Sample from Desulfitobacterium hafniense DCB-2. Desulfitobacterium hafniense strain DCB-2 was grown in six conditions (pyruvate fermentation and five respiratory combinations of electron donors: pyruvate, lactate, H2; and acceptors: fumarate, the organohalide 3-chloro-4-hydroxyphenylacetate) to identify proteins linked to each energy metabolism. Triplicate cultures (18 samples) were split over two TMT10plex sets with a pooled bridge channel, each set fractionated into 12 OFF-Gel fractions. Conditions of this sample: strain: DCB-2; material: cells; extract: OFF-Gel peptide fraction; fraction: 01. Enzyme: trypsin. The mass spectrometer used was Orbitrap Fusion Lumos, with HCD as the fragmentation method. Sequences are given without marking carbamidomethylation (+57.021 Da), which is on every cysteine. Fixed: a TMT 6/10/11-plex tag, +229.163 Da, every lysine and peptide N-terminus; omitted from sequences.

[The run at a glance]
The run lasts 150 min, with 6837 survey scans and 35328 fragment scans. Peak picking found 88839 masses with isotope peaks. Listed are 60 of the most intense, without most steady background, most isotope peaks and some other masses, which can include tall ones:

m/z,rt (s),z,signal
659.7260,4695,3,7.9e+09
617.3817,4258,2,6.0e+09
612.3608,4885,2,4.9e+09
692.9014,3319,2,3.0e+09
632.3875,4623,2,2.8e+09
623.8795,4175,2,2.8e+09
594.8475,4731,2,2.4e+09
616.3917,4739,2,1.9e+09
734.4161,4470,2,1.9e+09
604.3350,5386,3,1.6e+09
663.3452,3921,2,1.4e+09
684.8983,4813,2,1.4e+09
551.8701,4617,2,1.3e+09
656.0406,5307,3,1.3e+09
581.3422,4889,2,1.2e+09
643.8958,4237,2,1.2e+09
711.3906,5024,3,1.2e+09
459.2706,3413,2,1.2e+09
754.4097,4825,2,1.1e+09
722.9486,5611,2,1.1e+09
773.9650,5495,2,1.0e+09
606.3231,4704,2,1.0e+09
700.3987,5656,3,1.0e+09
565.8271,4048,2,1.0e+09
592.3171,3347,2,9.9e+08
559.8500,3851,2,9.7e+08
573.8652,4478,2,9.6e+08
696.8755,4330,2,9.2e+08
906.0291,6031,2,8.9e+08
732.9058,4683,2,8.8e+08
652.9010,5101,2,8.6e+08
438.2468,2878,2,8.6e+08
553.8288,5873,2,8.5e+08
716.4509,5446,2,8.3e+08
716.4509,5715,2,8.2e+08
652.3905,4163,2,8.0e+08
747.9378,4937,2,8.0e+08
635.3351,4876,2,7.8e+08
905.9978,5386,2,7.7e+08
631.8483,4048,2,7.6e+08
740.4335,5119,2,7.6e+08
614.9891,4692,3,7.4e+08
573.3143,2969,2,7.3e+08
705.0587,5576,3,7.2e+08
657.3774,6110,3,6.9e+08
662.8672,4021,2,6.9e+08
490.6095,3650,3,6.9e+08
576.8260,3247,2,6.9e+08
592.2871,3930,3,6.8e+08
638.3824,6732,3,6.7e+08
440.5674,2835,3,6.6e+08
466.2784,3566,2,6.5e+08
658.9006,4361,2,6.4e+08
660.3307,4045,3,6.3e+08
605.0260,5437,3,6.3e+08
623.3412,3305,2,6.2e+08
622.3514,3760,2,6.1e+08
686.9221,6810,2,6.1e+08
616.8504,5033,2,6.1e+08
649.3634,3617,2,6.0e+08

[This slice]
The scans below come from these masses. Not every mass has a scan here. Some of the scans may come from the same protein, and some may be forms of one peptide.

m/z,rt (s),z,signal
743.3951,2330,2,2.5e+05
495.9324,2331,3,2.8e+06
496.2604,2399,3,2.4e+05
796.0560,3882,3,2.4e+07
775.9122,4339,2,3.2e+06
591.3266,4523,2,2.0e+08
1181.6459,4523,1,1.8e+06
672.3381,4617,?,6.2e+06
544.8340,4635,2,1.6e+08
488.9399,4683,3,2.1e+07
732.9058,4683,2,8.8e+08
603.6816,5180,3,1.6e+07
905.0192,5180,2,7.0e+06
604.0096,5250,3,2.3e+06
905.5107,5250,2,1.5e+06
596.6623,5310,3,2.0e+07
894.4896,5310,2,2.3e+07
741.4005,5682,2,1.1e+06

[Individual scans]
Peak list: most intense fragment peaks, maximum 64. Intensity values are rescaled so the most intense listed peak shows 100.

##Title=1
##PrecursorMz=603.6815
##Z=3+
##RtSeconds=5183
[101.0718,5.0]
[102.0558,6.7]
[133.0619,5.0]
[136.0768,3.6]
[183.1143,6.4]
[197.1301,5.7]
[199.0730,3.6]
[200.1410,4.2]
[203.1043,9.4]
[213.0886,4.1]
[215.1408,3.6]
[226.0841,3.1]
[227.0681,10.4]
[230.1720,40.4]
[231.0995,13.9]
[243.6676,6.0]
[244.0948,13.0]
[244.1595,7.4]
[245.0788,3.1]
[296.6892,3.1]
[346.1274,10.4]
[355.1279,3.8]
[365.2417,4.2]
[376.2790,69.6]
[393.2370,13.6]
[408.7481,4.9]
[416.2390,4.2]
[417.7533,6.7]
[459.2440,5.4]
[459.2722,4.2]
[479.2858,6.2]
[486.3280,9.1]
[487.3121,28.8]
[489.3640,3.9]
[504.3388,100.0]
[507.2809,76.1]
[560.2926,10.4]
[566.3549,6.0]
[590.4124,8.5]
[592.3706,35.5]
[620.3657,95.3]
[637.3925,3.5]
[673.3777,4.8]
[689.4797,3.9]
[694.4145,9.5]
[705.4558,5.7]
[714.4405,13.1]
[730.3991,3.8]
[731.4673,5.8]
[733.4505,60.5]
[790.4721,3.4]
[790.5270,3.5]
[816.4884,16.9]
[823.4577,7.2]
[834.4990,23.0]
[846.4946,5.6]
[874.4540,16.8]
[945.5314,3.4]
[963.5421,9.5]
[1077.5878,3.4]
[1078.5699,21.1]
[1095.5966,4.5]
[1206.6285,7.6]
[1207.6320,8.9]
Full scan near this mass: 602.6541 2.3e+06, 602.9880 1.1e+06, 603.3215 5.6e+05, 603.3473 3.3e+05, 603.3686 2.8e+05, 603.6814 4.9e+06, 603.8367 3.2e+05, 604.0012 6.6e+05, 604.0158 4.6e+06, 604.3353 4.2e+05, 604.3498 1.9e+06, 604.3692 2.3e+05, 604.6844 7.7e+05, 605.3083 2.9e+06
Best match: YNILTEDQVQK (prob. 0.99)
Source protein: Glycine betaine methyltransferase (mtgB, Q24SP7)
Peak identities: 101.07 is imm(Q), 102.06 is imm(E), 136.08 is imm(Y), 197.13 is LT-18 internal, 203.10 is TE-28 internal, 213.09 is TE-18 internal, 215.14 is LT internal, 227.07 is ED-18 internal, 230.17 is cleaved tag, 231.10 is TE internal, 244.09 is DQ internal, 244.16 is y2-17^2+, 245.08 is ED internal, 346.13 is TED internal, 365.24 is a1, 376.28 is y1, 393.24 is b1, 479.29 is a2, 486.33 is y2-18, 487.31 is y2-17, 504.34 is y2, 507.28 is b2, 592.37 is a3, 620.37 is b3, 705.46 is a4, 714.44 is y4-17, 731.47 is y4, 733.45 is b4, 816.49 is b5-18, 834.50 is b5, 846.49 is y5, 945.53 is b6-18, 963.54 is b6, 1078.57 is b7, 1206.63 is b8, 1207.63 is b8 isotope

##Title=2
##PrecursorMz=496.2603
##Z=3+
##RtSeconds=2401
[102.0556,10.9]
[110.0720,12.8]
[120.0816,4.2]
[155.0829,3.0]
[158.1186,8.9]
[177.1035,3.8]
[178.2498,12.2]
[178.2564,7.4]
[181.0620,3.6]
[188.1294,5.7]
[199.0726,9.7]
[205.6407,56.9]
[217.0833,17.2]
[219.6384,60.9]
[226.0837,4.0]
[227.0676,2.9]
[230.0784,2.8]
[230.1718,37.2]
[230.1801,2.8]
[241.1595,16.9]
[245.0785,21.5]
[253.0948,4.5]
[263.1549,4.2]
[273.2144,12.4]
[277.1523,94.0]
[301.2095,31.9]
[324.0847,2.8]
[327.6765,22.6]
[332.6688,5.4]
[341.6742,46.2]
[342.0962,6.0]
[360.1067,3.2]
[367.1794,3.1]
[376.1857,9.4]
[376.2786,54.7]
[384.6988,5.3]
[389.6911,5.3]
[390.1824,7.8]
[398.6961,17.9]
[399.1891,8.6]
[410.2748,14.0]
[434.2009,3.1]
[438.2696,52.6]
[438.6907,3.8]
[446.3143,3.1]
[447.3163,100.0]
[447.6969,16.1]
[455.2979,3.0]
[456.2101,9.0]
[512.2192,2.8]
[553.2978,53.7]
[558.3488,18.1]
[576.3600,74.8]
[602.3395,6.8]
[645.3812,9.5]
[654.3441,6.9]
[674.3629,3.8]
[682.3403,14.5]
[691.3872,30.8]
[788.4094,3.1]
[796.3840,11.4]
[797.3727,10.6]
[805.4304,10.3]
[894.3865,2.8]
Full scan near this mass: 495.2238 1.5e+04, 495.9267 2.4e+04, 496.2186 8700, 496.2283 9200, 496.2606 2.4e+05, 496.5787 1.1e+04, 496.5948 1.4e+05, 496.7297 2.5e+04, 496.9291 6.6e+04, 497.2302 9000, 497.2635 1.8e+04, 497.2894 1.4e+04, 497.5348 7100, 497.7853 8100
Best match: AHDENN[Deamidated]EAK (prob. 0.99)
Source protein: Small ribosomal subunit protein uS17 (rpsQ, B8G1X5)
Peak identities: 102.06 is imm(E), 110.07 is imm(H), 217.08 is DE-28 internal, 219.64 is b2^2+, 227.07 is DE-18 internal, 230.08 is NN[Deamidated] internal, 230.17 is cleaved tag, 245.08 is DE internal, 253.09 is HD internal, 273.21 is a1, 277.15 is b3^2+, 301.21 is b1, 332.67 is b4-18^2+, 341.67 is b4^2+, 376.28 is y1, 389.69 is b5-18^2+, 390.18 is b5-17^2+, 398.70 is b5^2+, 410.27 is a2, 438.27 is b2, 447.32 is y2, 447.70 is b6-17^2+, 456.21 is b6^2+, 512.22 is b7-17^2+, 553.30 is b3, 558.35 is y3-18, 576.36 is y3, 654.34 is a4, 674.36 is y4-17, 682.34 is b4, 691.39 is y4, 788.41 is y5-17, 796.38 is b5, 805.43 is y5, 894.39 is b6-17

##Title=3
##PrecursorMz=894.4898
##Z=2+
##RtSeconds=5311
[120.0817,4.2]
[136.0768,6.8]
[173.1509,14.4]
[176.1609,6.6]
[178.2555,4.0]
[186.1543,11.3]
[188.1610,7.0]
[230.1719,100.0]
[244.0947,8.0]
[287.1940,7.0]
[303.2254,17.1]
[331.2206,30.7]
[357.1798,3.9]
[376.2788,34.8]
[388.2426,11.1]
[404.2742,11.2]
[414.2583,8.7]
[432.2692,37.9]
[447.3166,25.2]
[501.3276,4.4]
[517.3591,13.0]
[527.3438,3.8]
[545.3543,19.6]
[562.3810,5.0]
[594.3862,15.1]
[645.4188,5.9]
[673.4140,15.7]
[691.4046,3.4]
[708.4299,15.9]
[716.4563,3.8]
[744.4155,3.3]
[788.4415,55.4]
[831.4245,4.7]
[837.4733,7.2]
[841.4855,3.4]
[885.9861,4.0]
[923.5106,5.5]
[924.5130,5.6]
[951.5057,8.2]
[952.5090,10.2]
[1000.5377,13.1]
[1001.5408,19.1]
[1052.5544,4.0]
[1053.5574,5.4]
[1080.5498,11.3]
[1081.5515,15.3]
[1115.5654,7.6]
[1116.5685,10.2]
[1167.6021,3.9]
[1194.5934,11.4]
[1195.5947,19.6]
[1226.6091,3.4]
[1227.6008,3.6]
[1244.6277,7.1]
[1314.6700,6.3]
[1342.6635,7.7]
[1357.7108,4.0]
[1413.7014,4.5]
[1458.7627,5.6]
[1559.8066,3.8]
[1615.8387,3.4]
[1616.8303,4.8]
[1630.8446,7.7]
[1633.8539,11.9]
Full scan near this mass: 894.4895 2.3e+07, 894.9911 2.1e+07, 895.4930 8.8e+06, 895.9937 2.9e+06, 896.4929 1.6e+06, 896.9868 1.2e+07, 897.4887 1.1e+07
Best match: TTLQDYENFAK (prob. 0.99)
Source protein: Glycine betaine methyltransferase (mtgB, Q24SP7)
Peak identities: 120.08 is imm(F), 136.08 is imm(Y), 230.17 is cleaved tag, 244.09 is QD internal, 303.23 is a1, 331.22 is b1, 357.18 is LQD internal, 376.28 is y1, 404.27 is a2, 414.26 is b2-18, 432.27 is b2, 447.32 is y2, 517.36 is a3, 527.34 is b3-18, 545.35 is b3, 594.39 is y3, 645.42 is a4, 673.41 is b4, 691.40 is y4-17, 708.43 is y4, 788.44 is b5, 837.47 is y5, 923.51 is a6, 924.51 is a6 isotope, 951.51 is b6, 1000.54 is y6, 1052.55 is a7, 1080.55 is b7, 1115.57 is y7, 1116.57 is y7 isotope, 1194.59 is b8, 1226.61 is y8-17

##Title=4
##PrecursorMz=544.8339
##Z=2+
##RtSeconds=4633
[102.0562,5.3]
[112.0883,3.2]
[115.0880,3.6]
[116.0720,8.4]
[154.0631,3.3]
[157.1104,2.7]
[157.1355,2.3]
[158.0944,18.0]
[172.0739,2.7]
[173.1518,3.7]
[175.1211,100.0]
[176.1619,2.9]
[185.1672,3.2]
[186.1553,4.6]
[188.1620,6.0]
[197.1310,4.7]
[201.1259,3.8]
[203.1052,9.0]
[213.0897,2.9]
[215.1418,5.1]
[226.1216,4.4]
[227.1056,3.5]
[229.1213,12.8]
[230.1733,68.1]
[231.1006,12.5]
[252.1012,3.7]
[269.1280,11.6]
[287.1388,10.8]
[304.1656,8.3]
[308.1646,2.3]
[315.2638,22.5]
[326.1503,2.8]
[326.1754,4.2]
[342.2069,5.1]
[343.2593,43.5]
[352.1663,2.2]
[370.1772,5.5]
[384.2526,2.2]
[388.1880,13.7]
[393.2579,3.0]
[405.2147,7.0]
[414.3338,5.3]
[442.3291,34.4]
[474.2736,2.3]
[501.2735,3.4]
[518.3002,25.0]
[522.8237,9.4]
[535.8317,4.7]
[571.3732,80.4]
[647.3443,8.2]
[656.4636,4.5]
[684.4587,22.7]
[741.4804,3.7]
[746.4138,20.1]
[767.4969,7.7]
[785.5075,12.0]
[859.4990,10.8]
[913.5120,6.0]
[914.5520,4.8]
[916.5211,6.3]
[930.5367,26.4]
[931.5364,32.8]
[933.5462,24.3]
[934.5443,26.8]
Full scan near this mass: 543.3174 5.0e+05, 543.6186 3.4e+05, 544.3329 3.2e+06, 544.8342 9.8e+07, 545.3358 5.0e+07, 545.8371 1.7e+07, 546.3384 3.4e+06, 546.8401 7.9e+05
Best match: LVEITER (prob. 0.99)
Source protein: Small ribosomal subunit protein uS17 (rpsQ, B8G1X5)
Peak identities: 102.06 is imm(E), 112.09 is imm(R-17), 157.11 is y1-18, 158.09 is y1-17, 175.12 is y1, 197.13 is IT-18 internal, 201.13 is VE-28 internal, 203.11 is TE-28 internal, 213.09 is TE-18 internal, 215.14 is IT internal, 229.12 is VE internal, 230.17 is cleaved tag, 231.10 is TE internal, 287.14 is y2-17, 304.17 is y2, 315.26 is a1, 342.21 is VEI internal, 343.26 is b1, 388.19 is y3-17, 405.21 is y3, 414.33 is a2, 442.33 is b2, 501.27 is y4-17, 518.30 is y4, 535.83 is p-18^2+, 571.37 is b3, 647.34 is y5, 656.46 is a4, 684.46 is b4, 746.41 is y6, 767.50 is b5-18, 785.51 is b5, 914.55 is b6

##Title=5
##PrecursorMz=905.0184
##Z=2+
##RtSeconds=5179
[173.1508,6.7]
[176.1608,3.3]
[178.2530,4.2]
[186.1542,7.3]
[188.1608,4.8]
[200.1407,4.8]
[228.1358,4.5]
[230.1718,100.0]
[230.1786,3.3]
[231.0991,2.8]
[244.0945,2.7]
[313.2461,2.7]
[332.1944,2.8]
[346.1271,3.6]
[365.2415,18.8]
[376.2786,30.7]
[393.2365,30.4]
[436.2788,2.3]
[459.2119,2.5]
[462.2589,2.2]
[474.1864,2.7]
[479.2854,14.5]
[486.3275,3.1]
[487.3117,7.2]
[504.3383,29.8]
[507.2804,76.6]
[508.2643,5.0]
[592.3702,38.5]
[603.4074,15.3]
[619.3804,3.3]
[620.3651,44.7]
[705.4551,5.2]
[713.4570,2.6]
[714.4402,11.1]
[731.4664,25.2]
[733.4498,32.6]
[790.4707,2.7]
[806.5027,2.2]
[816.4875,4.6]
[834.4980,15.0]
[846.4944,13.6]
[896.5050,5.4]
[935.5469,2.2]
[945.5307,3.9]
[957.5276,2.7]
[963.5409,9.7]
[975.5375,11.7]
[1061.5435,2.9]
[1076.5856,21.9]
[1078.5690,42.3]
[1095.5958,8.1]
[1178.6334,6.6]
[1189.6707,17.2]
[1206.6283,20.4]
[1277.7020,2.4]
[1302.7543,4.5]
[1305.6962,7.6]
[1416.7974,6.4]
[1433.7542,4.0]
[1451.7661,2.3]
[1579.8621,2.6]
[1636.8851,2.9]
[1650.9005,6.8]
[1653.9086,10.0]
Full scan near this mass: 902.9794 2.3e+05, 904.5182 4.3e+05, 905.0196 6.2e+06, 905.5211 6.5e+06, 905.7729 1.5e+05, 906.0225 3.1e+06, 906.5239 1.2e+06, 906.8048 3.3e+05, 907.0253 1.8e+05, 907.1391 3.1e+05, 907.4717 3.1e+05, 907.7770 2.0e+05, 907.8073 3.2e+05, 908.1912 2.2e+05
Same neutral mass as scan 1, in a different charge state and at about the same time. Recurring here: scan 1's b5, b6, b7, b8, y1, y2, y4 and y5.
Best match: YNILTEDQVQK (prob. 0.99)
Source protein: Glycine betaine methyltransferase (mtgB, Q24SP7)
Peak identities: 200.14 is NI-28 internal, 228.14 is NI internal, 230.17 is cleaved tag, 231.10 is TE internal, 244.09 is DQ internal, 346.13 is TED internal, 365.24 is a1, 376.28 is y1, 393.24 is b1, 459.21 is LTED internal, 474.19 is TEDQ internal, 479.29 is a2, 486.33 is y2-18, 487.31 is y2-17, 504.34 is y2, 507.28 is b2, 592.37 is a3, 603.41 is y3, 620.37 is b3, 705.46 is a4, 713.46 is y4-18, 714.44 is y4-17, 731.47 is y4, 733.45 is b4, 806.50 is a5, 816.49 is b5-18, 834.50 is b5, 846.49 is y5, 896.51 is p-17^2+, 935.55 is a6, 945.53 is b6-18, 957.53 is y6-18, 963.54 is b6, 975.54 is y6, 1061.54 is b7-17, 1076.59 is y7, 1078.57 is b7, 1178.63 is a8, 1189.67 is y8, 1206.63 is b8, 1277.70 is a9, 1302.75 is y9, 1305.70 is b9, 1416.80 is y10, 1433.75 is b10

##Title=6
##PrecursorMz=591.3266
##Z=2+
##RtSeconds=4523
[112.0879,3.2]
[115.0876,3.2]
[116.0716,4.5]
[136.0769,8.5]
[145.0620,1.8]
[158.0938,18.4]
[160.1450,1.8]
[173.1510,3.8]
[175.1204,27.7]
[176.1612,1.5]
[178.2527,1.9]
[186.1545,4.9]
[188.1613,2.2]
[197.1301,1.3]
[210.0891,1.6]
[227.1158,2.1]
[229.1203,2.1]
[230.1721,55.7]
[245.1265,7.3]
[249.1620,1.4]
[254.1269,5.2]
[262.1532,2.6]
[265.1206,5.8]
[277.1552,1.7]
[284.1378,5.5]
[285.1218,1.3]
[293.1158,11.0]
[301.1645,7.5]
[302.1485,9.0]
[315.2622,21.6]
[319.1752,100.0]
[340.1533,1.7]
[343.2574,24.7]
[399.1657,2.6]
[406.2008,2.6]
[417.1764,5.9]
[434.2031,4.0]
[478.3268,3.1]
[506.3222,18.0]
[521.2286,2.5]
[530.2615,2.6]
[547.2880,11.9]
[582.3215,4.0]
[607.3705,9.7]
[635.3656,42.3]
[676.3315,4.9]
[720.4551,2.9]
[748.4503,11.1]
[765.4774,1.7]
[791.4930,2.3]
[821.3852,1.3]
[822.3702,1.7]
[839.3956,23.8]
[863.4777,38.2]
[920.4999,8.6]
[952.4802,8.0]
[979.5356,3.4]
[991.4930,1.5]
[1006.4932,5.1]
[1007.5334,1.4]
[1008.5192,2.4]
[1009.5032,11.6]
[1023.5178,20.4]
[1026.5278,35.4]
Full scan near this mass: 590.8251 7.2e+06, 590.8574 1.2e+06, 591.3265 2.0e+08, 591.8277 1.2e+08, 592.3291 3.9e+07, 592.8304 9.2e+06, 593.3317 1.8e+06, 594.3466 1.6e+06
Best match: IYELDGSR (prob. 0.99)
Source protein: Glycine betaine methyltransferase (mtgB, Q24SP7)
Peak identities: 112.09 is imm(R-17), 136.08 is imm(Y), 145.06 is GS internal, 158.09 is y1-17, 175.12 is y1, 229.12 is LD internal, 230.17 is cleaved tag, 245.13 is y2-17, 262.15 is y2, 265.12 is YE-28 internal, 293.12 is YE internal, 301.16 is y3-18, 302.15 is y3-17, 315.26 is a1, 319.18 is y3, 343.26 is b1, 406.20 is YEL internal, 417.18 is y4-17, 434.20 is y4, 478.33 is a2, 506.32 is b2, 521.23 is YELD internal, 530.26 is y5-17, 547.29 is y5, 582.32 is p-18^2+, 607.37 is a3, 635.37 is b3, 676.33 is y6, 720.46 is a4, 748.45 is b4, 821.39 is y7-18, 822.37 is y7-17, 839.40 is y7, 863.48 is b5, 920.50 is b6, 979.54 is a7, 1007.53 is b7

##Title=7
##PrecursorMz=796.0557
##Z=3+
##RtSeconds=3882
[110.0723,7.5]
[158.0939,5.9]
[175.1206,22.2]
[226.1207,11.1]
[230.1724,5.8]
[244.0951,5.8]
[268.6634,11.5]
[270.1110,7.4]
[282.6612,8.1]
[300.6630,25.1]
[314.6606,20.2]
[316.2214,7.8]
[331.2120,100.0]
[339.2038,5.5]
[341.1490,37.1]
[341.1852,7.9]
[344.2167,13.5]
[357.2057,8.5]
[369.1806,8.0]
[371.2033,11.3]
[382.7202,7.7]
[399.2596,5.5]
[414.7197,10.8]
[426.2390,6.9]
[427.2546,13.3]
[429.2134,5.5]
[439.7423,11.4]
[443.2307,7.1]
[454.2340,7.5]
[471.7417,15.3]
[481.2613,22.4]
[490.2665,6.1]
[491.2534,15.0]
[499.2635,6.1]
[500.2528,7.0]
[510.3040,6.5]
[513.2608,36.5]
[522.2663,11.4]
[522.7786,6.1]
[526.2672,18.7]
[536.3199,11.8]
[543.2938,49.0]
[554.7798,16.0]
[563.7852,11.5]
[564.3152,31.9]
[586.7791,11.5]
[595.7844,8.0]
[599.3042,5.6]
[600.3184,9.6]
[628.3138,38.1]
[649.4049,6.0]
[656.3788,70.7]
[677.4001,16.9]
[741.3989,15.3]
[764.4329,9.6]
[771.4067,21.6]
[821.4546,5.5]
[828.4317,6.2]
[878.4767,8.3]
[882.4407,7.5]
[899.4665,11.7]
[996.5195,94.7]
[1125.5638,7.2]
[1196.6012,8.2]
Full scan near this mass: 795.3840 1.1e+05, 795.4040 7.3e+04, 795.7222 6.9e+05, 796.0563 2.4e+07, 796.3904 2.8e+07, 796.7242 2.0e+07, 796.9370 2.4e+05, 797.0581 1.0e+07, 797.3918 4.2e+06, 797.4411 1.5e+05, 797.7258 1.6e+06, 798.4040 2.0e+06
Best match: NM[Oxidation]HLSGGTM[Oxidation]AEPQDIPDGVR (prob. 0.99)
Source protein: Glycine betaine methyltransferase (mtgB, Q24SP7)
Peak identities: 110.07 is imm(H), 158.09 is y1-17, 175.12 is y1, 226.12 is PQ internal, 230.17 is cleaved tag, 244.10 is QD internal, 270.11 is PDG internal, 314.66 is b3^2+, 316.22 is a1, 331.21 is y3, 341.15 is PQD internal, 344.22 is b1, 369.18 is PDGV internal, 371.20 is b4^2+, 414.72 is b5^2+, 427.25 is b2-64, 429.21 is y4-17, 443.23 is b6^2+, 454.23 is PQDI internal, 471.74 is b7^2+, 491.25 is b2, 513.26 is b8-18^2+, 522.27 is b8^2+, 526.27 is y5-17, 543.29 is y5, 564.32 is b3-64, 586.78 is b9-18^2+, 595.78 is b9^2+, 600.32 is a3, 628.31 is b3, 656.38 is y6, 677.40 is b4-64, 741.40 is b4, 764.43 is b5-64, 771.41 is y7, 821.45 is b6-64, 828.43 is b5, 878.48 is b7-64, 882.44 is y8-17, 899.47 is y8, 996.52 is y9, 1125.56 is y10, 1196.60 is y11

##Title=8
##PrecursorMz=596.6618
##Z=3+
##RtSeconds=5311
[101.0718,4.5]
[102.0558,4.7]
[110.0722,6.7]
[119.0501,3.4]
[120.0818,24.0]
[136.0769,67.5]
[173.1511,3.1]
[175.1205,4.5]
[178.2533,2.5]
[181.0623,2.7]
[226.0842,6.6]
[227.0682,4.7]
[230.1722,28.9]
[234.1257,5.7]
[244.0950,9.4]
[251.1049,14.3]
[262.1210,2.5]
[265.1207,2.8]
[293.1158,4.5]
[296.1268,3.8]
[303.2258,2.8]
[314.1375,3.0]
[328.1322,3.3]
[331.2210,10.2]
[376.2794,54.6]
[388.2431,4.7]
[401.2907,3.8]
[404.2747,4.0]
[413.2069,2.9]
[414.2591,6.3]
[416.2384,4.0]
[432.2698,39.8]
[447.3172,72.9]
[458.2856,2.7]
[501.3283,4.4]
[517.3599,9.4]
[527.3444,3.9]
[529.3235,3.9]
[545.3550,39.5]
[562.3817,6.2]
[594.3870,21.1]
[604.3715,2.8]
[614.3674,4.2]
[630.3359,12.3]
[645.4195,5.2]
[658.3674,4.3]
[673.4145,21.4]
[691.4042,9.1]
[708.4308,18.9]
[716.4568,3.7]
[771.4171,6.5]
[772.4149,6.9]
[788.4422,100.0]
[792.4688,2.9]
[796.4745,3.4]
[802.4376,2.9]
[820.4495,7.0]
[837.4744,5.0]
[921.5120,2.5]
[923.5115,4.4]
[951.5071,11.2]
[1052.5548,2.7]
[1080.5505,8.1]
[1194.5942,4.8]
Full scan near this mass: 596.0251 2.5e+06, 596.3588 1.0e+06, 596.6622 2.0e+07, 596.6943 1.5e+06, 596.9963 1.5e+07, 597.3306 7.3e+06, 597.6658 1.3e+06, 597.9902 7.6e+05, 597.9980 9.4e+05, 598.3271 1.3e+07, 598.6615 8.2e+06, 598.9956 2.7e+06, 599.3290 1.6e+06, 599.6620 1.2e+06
Same neutral mass as scan 3, at another charge and at about the same time. Recurring here: scan 3's b6, b7, b8, y1, y2, y3, y4 and y5.
Best match: TTLQDYENFAK (prob. 0.99)
Source protein: Glycine betaine methyltransferase (mtgB, Q24SP7)
Peak identities: 101.07 is imm(Q), 102.06 is imm(E), 120.08 is imm(F), 136.08 is imm(Y), 230.17 is cleaved tag, 234.13 is NF-28 internal, 244.10 is QD internal, 262.12 is NF internal, 265.12 is YE-28 internal, 293.12 is YE internal, 303.23 is a1, 331.22 is b1, 376.28 is y1, 404.27 is a2, 414.26 is b2-18, 432.27 is b2, 447.32 is y2, 517.36 is a3, 527.34 is b3-18, 545.36 is b3, 594.39 is y3, 645.42 is a4, 673.41 is b4, 691.40 is y4-17, 708.43 is y4, 771.42 is b5-17, 788.44 is b5, 820.45 is y5-17, 837.47 is y5, 923.51 is a6, 951.51 is b6, 1052.55 is a7, 1080.55 is b7, 1194.59 is b8

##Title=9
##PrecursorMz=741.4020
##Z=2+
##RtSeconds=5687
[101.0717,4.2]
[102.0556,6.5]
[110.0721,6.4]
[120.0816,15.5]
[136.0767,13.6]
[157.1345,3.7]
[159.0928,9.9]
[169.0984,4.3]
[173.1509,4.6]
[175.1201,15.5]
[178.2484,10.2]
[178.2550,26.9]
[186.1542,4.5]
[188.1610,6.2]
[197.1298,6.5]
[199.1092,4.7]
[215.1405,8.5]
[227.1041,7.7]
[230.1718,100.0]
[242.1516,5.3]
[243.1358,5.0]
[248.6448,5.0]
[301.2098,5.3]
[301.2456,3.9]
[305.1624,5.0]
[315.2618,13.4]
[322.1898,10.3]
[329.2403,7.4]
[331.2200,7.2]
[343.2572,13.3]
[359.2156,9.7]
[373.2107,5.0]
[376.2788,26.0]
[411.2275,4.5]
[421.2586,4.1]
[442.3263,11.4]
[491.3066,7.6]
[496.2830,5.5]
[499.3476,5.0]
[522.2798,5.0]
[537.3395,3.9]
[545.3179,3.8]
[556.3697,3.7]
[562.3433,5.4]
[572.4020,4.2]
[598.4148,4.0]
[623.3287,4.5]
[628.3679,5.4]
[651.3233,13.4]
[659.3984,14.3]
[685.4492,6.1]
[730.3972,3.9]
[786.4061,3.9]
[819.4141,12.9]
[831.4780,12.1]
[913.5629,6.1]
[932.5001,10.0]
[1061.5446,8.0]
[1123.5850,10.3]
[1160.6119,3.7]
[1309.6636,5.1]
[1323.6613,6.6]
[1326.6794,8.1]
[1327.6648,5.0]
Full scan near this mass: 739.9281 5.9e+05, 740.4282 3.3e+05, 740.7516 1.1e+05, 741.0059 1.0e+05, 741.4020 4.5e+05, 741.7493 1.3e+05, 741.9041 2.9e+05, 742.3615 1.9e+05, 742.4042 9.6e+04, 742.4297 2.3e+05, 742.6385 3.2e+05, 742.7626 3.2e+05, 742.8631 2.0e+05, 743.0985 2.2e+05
Best match: EYEPALEVFR (prob. 0.99)
Source protein: Glycine betaine methyltransferase (mtgB, Q24SP7)
Peak identities: 102.06 is imm(E), 120.08 is imm(F), 136.08 is imm(Y), 175.12 is y1, 230.17 is cleaved tag, 305.16 is y2-17, 322.19 is y2, 331.22 is a1, 359.22 is b1, 411.23 is EPAL internal, 421.26 is y3, 522.28 is b2, 623.33 is a3, 651.32 is b3, 819.41 is b5, 831.48 is y7, 932.50 is b6, 1061.54 is b7, 1123.59 is y9, 1160.61 is b8

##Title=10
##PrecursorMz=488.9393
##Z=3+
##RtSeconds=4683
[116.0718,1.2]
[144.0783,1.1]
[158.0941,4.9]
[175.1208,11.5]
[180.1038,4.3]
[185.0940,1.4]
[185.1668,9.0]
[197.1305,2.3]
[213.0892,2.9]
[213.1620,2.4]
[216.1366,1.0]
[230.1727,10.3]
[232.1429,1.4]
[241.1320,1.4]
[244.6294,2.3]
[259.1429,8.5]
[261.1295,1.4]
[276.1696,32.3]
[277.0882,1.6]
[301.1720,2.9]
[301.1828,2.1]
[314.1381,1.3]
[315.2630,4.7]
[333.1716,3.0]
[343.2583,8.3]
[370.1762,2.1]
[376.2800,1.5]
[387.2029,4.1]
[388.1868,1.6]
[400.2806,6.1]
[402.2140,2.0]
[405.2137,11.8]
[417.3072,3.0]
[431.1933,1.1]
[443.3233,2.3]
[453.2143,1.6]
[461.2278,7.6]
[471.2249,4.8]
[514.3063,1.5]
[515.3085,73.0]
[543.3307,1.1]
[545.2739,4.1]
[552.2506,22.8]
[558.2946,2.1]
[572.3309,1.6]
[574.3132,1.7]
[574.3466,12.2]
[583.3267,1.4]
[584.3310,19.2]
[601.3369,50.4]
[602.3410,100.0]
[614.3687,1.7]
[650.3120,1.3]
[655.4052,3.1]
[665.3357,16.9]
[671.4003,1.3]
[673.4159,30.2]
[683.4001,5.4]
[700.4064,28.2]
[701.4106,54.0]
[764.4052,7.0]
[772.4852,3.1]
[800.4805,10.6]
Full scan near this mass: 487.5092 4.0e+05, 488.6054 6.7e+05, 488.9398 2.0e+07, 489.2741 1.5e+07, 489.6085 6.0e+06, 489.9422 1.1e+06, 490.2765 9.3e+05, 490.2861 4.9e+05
Best match: IGDSVVIM[Oxidation]ETR (prob. 0.99)
Source protein: Small ribosomal subunit protein uS17 (rpsQ, B8G1X5)
Peak identities: 158.09 is y1-17, 175.12 is y1, 185.17 is VI-28 internal, 213.16 is VI internal, 230.17 is cleaved tag, 259.14 is y2-17, 261.13 is IM[Oxidation] internal, 276.17 is y2, 277.09 is M[Oxidation]E internal, 301.17 is y5-64^2+, 315.26 is a1, 333.17 is y5^2+, 343.26 is b1, 387.20 is y3-18, 388.19 is y3-17, 400.28 is b2, 405.21 is y3, 515.31 is b3, 552.25 is y4, 574.35 is a4, 584.33 is b4-18, 601.34 is y5-64, 602.34 is b4, 665.34 is y5, 673.42 is a5, 683.40 is b5-18, 700.41 is y6-64, 701.41 is b5, 764.41 is y6, 772.49 is a6, 800.48 is b6

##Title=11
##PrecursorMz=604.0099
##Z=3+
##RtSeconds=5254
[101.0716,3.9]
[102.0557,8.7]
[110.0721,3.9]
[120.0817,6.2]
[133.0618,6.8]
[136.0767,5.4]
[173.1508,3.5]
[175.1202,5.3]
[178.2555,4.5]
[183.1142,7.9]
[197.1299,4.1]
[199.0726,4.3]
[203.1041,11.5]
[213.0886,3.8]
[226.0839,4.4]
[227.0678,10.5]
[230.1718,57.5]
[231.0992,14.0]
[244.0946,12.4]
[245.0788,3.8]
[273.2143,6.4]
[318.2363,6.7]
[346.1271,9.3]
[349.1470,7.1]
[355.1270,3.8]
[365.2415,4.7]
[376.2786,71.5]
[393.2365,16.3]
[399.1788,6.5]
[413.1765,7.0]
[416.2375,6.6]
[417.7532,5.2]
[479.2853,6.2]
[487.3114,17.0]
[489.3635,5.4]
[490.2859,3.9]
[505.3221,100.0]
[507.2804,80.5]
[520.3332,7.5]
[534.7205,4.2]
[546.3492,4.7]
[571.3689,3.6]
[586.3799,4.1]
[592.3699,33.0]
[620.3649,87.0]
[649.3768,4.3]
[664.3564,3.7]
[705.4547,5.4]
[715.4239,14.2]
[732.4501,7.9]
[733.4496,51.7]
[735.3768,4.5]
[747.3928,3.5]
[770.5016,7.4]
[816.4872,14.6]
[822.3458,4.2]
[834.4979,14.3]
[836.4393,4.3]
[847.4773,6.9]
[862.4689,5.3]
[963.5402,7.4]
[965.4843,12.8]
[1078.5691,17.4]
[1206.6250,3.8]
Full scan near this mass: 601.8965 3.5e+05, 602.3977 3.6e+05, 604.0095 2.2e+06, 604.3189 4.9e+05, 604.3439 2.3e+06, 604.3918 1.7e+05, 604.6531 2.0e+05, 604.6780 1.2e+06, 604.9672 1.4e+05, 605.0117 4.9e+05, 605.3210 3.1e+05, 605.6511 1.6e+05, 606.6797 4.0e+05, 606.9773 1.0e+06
Relative to scan 1, the neutral mass is about 0.99 Da heavier. The peaks in common include scan 1's b2, b3, b4, b5, b6, b7, b8 and y1. Shifted by that mass: that scan's y2 to 505.32, y4 to 732.45, y5 to 847.48.
Best match: YNILTEDQVQ[Deamidated]K (prob. 0.99)
Source protein: Glycine betaine methyltransferase (mtgB, Q24SP7)
Peak identities: 101.07 is imm(Q), 102.06 is imm(E), 136.08 is imm(Y), 203.10 is TE-28 internal, 213.09 is TE-18 internal, 227.07 is ED-18 internal, 230.17 is cleaved tag, 231.10 is TE internal, 244.09 is DQ internal, 245.08 is ED internal, 346.13 is TED internal, 365.24 is a1, 376.28 is y1, 393.24 is b1, 479.29 is a2, 487.31 is y2-18, 505.32 is y2, 507.28 is b2, 586.38 is y3-18, 592.37 is a3, 620.36 is b3, 705.45 is a4, 715.42 is y4-17, 732.45 is y4, 733.45 is b4, 816.49 is b5-18, 834.50 is b5, 847.48 is y5, 963.54 is b6, 1078.57 is b7, 1206.63 is b8

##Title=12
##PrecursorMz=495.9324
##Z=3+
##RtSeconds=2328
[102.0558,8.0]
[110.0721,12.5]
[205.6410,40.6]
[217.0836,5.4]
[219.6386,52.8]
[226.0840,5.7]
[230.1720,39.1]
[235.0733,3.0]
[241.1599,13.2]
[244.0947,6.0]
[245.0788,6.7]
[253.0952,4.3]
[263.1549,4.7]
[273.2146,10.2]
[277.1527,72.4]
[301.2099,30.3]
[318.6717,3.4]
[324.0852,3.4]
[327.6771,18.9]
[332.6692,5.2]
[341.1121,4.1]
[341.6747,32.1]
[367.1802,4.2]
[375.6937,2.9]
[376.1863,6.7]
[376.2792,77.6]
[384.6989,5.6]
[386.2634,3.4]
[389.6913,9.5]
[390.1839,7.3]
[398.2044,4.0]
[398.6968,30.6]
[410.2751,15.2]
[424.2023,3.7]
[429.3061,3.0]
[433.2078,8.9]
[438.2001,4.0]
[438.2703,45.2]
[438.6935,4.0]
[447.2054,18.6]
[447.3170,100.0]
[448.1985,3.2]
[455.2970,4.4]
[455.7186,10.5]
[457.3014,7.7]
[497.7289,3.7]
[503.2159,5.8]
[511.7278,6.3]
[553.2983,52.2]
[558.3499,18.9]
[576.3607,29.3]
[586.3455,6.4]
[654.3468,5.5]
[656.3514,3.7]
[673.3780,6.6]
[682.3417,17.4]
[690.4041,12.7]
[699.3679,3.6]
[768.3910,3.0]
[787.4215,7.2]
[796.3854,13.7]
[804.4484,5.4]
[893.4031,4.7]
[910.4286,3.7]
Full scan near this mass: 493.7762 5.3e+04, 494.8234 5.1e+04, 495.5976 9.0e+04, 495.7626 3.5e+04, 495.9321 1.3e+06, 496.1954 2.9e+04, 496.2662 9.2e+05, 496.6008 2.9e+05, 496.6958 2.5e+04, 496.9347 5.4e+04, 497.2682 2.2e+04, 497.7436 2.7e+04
Relative to scan 2, the neutral mass is about 0.98 Da lighter. Recurring here: scan 2's b3^2+, b4, b4^2+, b5, b5^2+, y1, y2 and y3. Moved by the same mass, divided by the ion's charge: scan 2's b6^2+ to 455.72, y4 to 690.40, y5 to 804.45.
Best match: AHDENNEAK (prob. 0.99)
Source protein: Small ribosomal subunit protein uS17 (rpsQ, B8G1X5)
Peak identities: 102.06 is imm(E), 110.07 is imm(H), 217.08 is DE-28 internal, 219.64 is b2^2+, 226.08 is EN-18 internal, 230.17 is cleaved tag, 244.09 is EN internal, 245.08 is DE internal, 253.10 is HD internal, 273.21 is a1, 277.15 is b3^2+, 301.21 is b1, 332.67 is b4-18^2+, 341.67 is b4^2+, 376.28 is y1, 389.69 is b5-18^2+, 390.18 is b5-17^2+, 398.70 is b5^2+, 410.28 is a2, 429.31 is y2-18, 438.27 is b2, 447.21 is b6-17^2+, 447.32 is y2, 455.72 is b6^2+, 511.73 is b7-17^2+, 553.30 is b3, 558.35 is y3-18, 576.36 is y3, 654.35 is a4, 673.38 is y4-17, 682.34 is b4, 690.40 is y4, 768.39 is a5, 787.42 is y5-17, 796.39 is b5, 804.45 is y5, 893.40 is b6-17, 910.43 is b6

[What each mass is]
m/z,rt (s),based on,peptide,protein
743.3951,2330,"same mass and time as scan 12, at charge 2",AHDENNEAK,rpsQ
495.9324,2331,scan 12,AHDENNEAK,rpsQ
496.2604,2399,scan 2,AHDENN[Deamidated]EAK,rpsQ
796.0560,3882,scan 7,NM[Oxidation]HLSGGTM[Oxidation]AEPQDIPDGVR,mtgB
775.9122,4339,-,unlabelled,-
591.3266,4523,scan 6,IYELDGSR,mtgB
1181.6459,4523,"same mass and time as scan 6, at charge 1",IYELDGSR,mtgB
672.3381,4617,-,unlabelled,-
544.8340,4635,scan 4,LVEITER,rpsQ
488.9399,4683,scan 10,IGDSVVIM[Oxidation]ETR,rpsQ
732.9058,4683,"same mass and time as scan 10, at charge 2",IGDSVVIM[Oxidation]ETR,rpsQ
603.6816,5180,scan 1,YNILTEDQVQK,mtgB
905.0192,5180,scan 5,YNILTEDQVQK,mtgB
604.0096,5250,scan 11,YNILTEDQVQ[Deamidated]K,mtgB
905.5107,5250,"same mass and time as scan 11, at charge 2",YNILTEDQVQ[Deamidated]K,mtgB
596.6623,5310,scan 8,TTLQDYENFAK,mtgB
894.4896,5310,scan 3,TTLQDYENFAK,mtgB
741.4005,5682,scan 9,EYEPALEVFR,mtgB

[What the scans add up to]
- Scans 1, 3, 5, 6, 7, 8, 9 and 11: 5 peptides of Glycine betaine methyltransferase (mtgB, Q24SP7). These scans cover residues 8-18, 35-44, 102-109, 112-122 and 129-148 of its 479 residues.
- Scans 2, 4, 10 and 12: 3 peptides of Small ribosomal subunit protein uS17 (rpsQ, B8G1X5). These scans cover residues 47-66 and 76-82 of its 86 residues.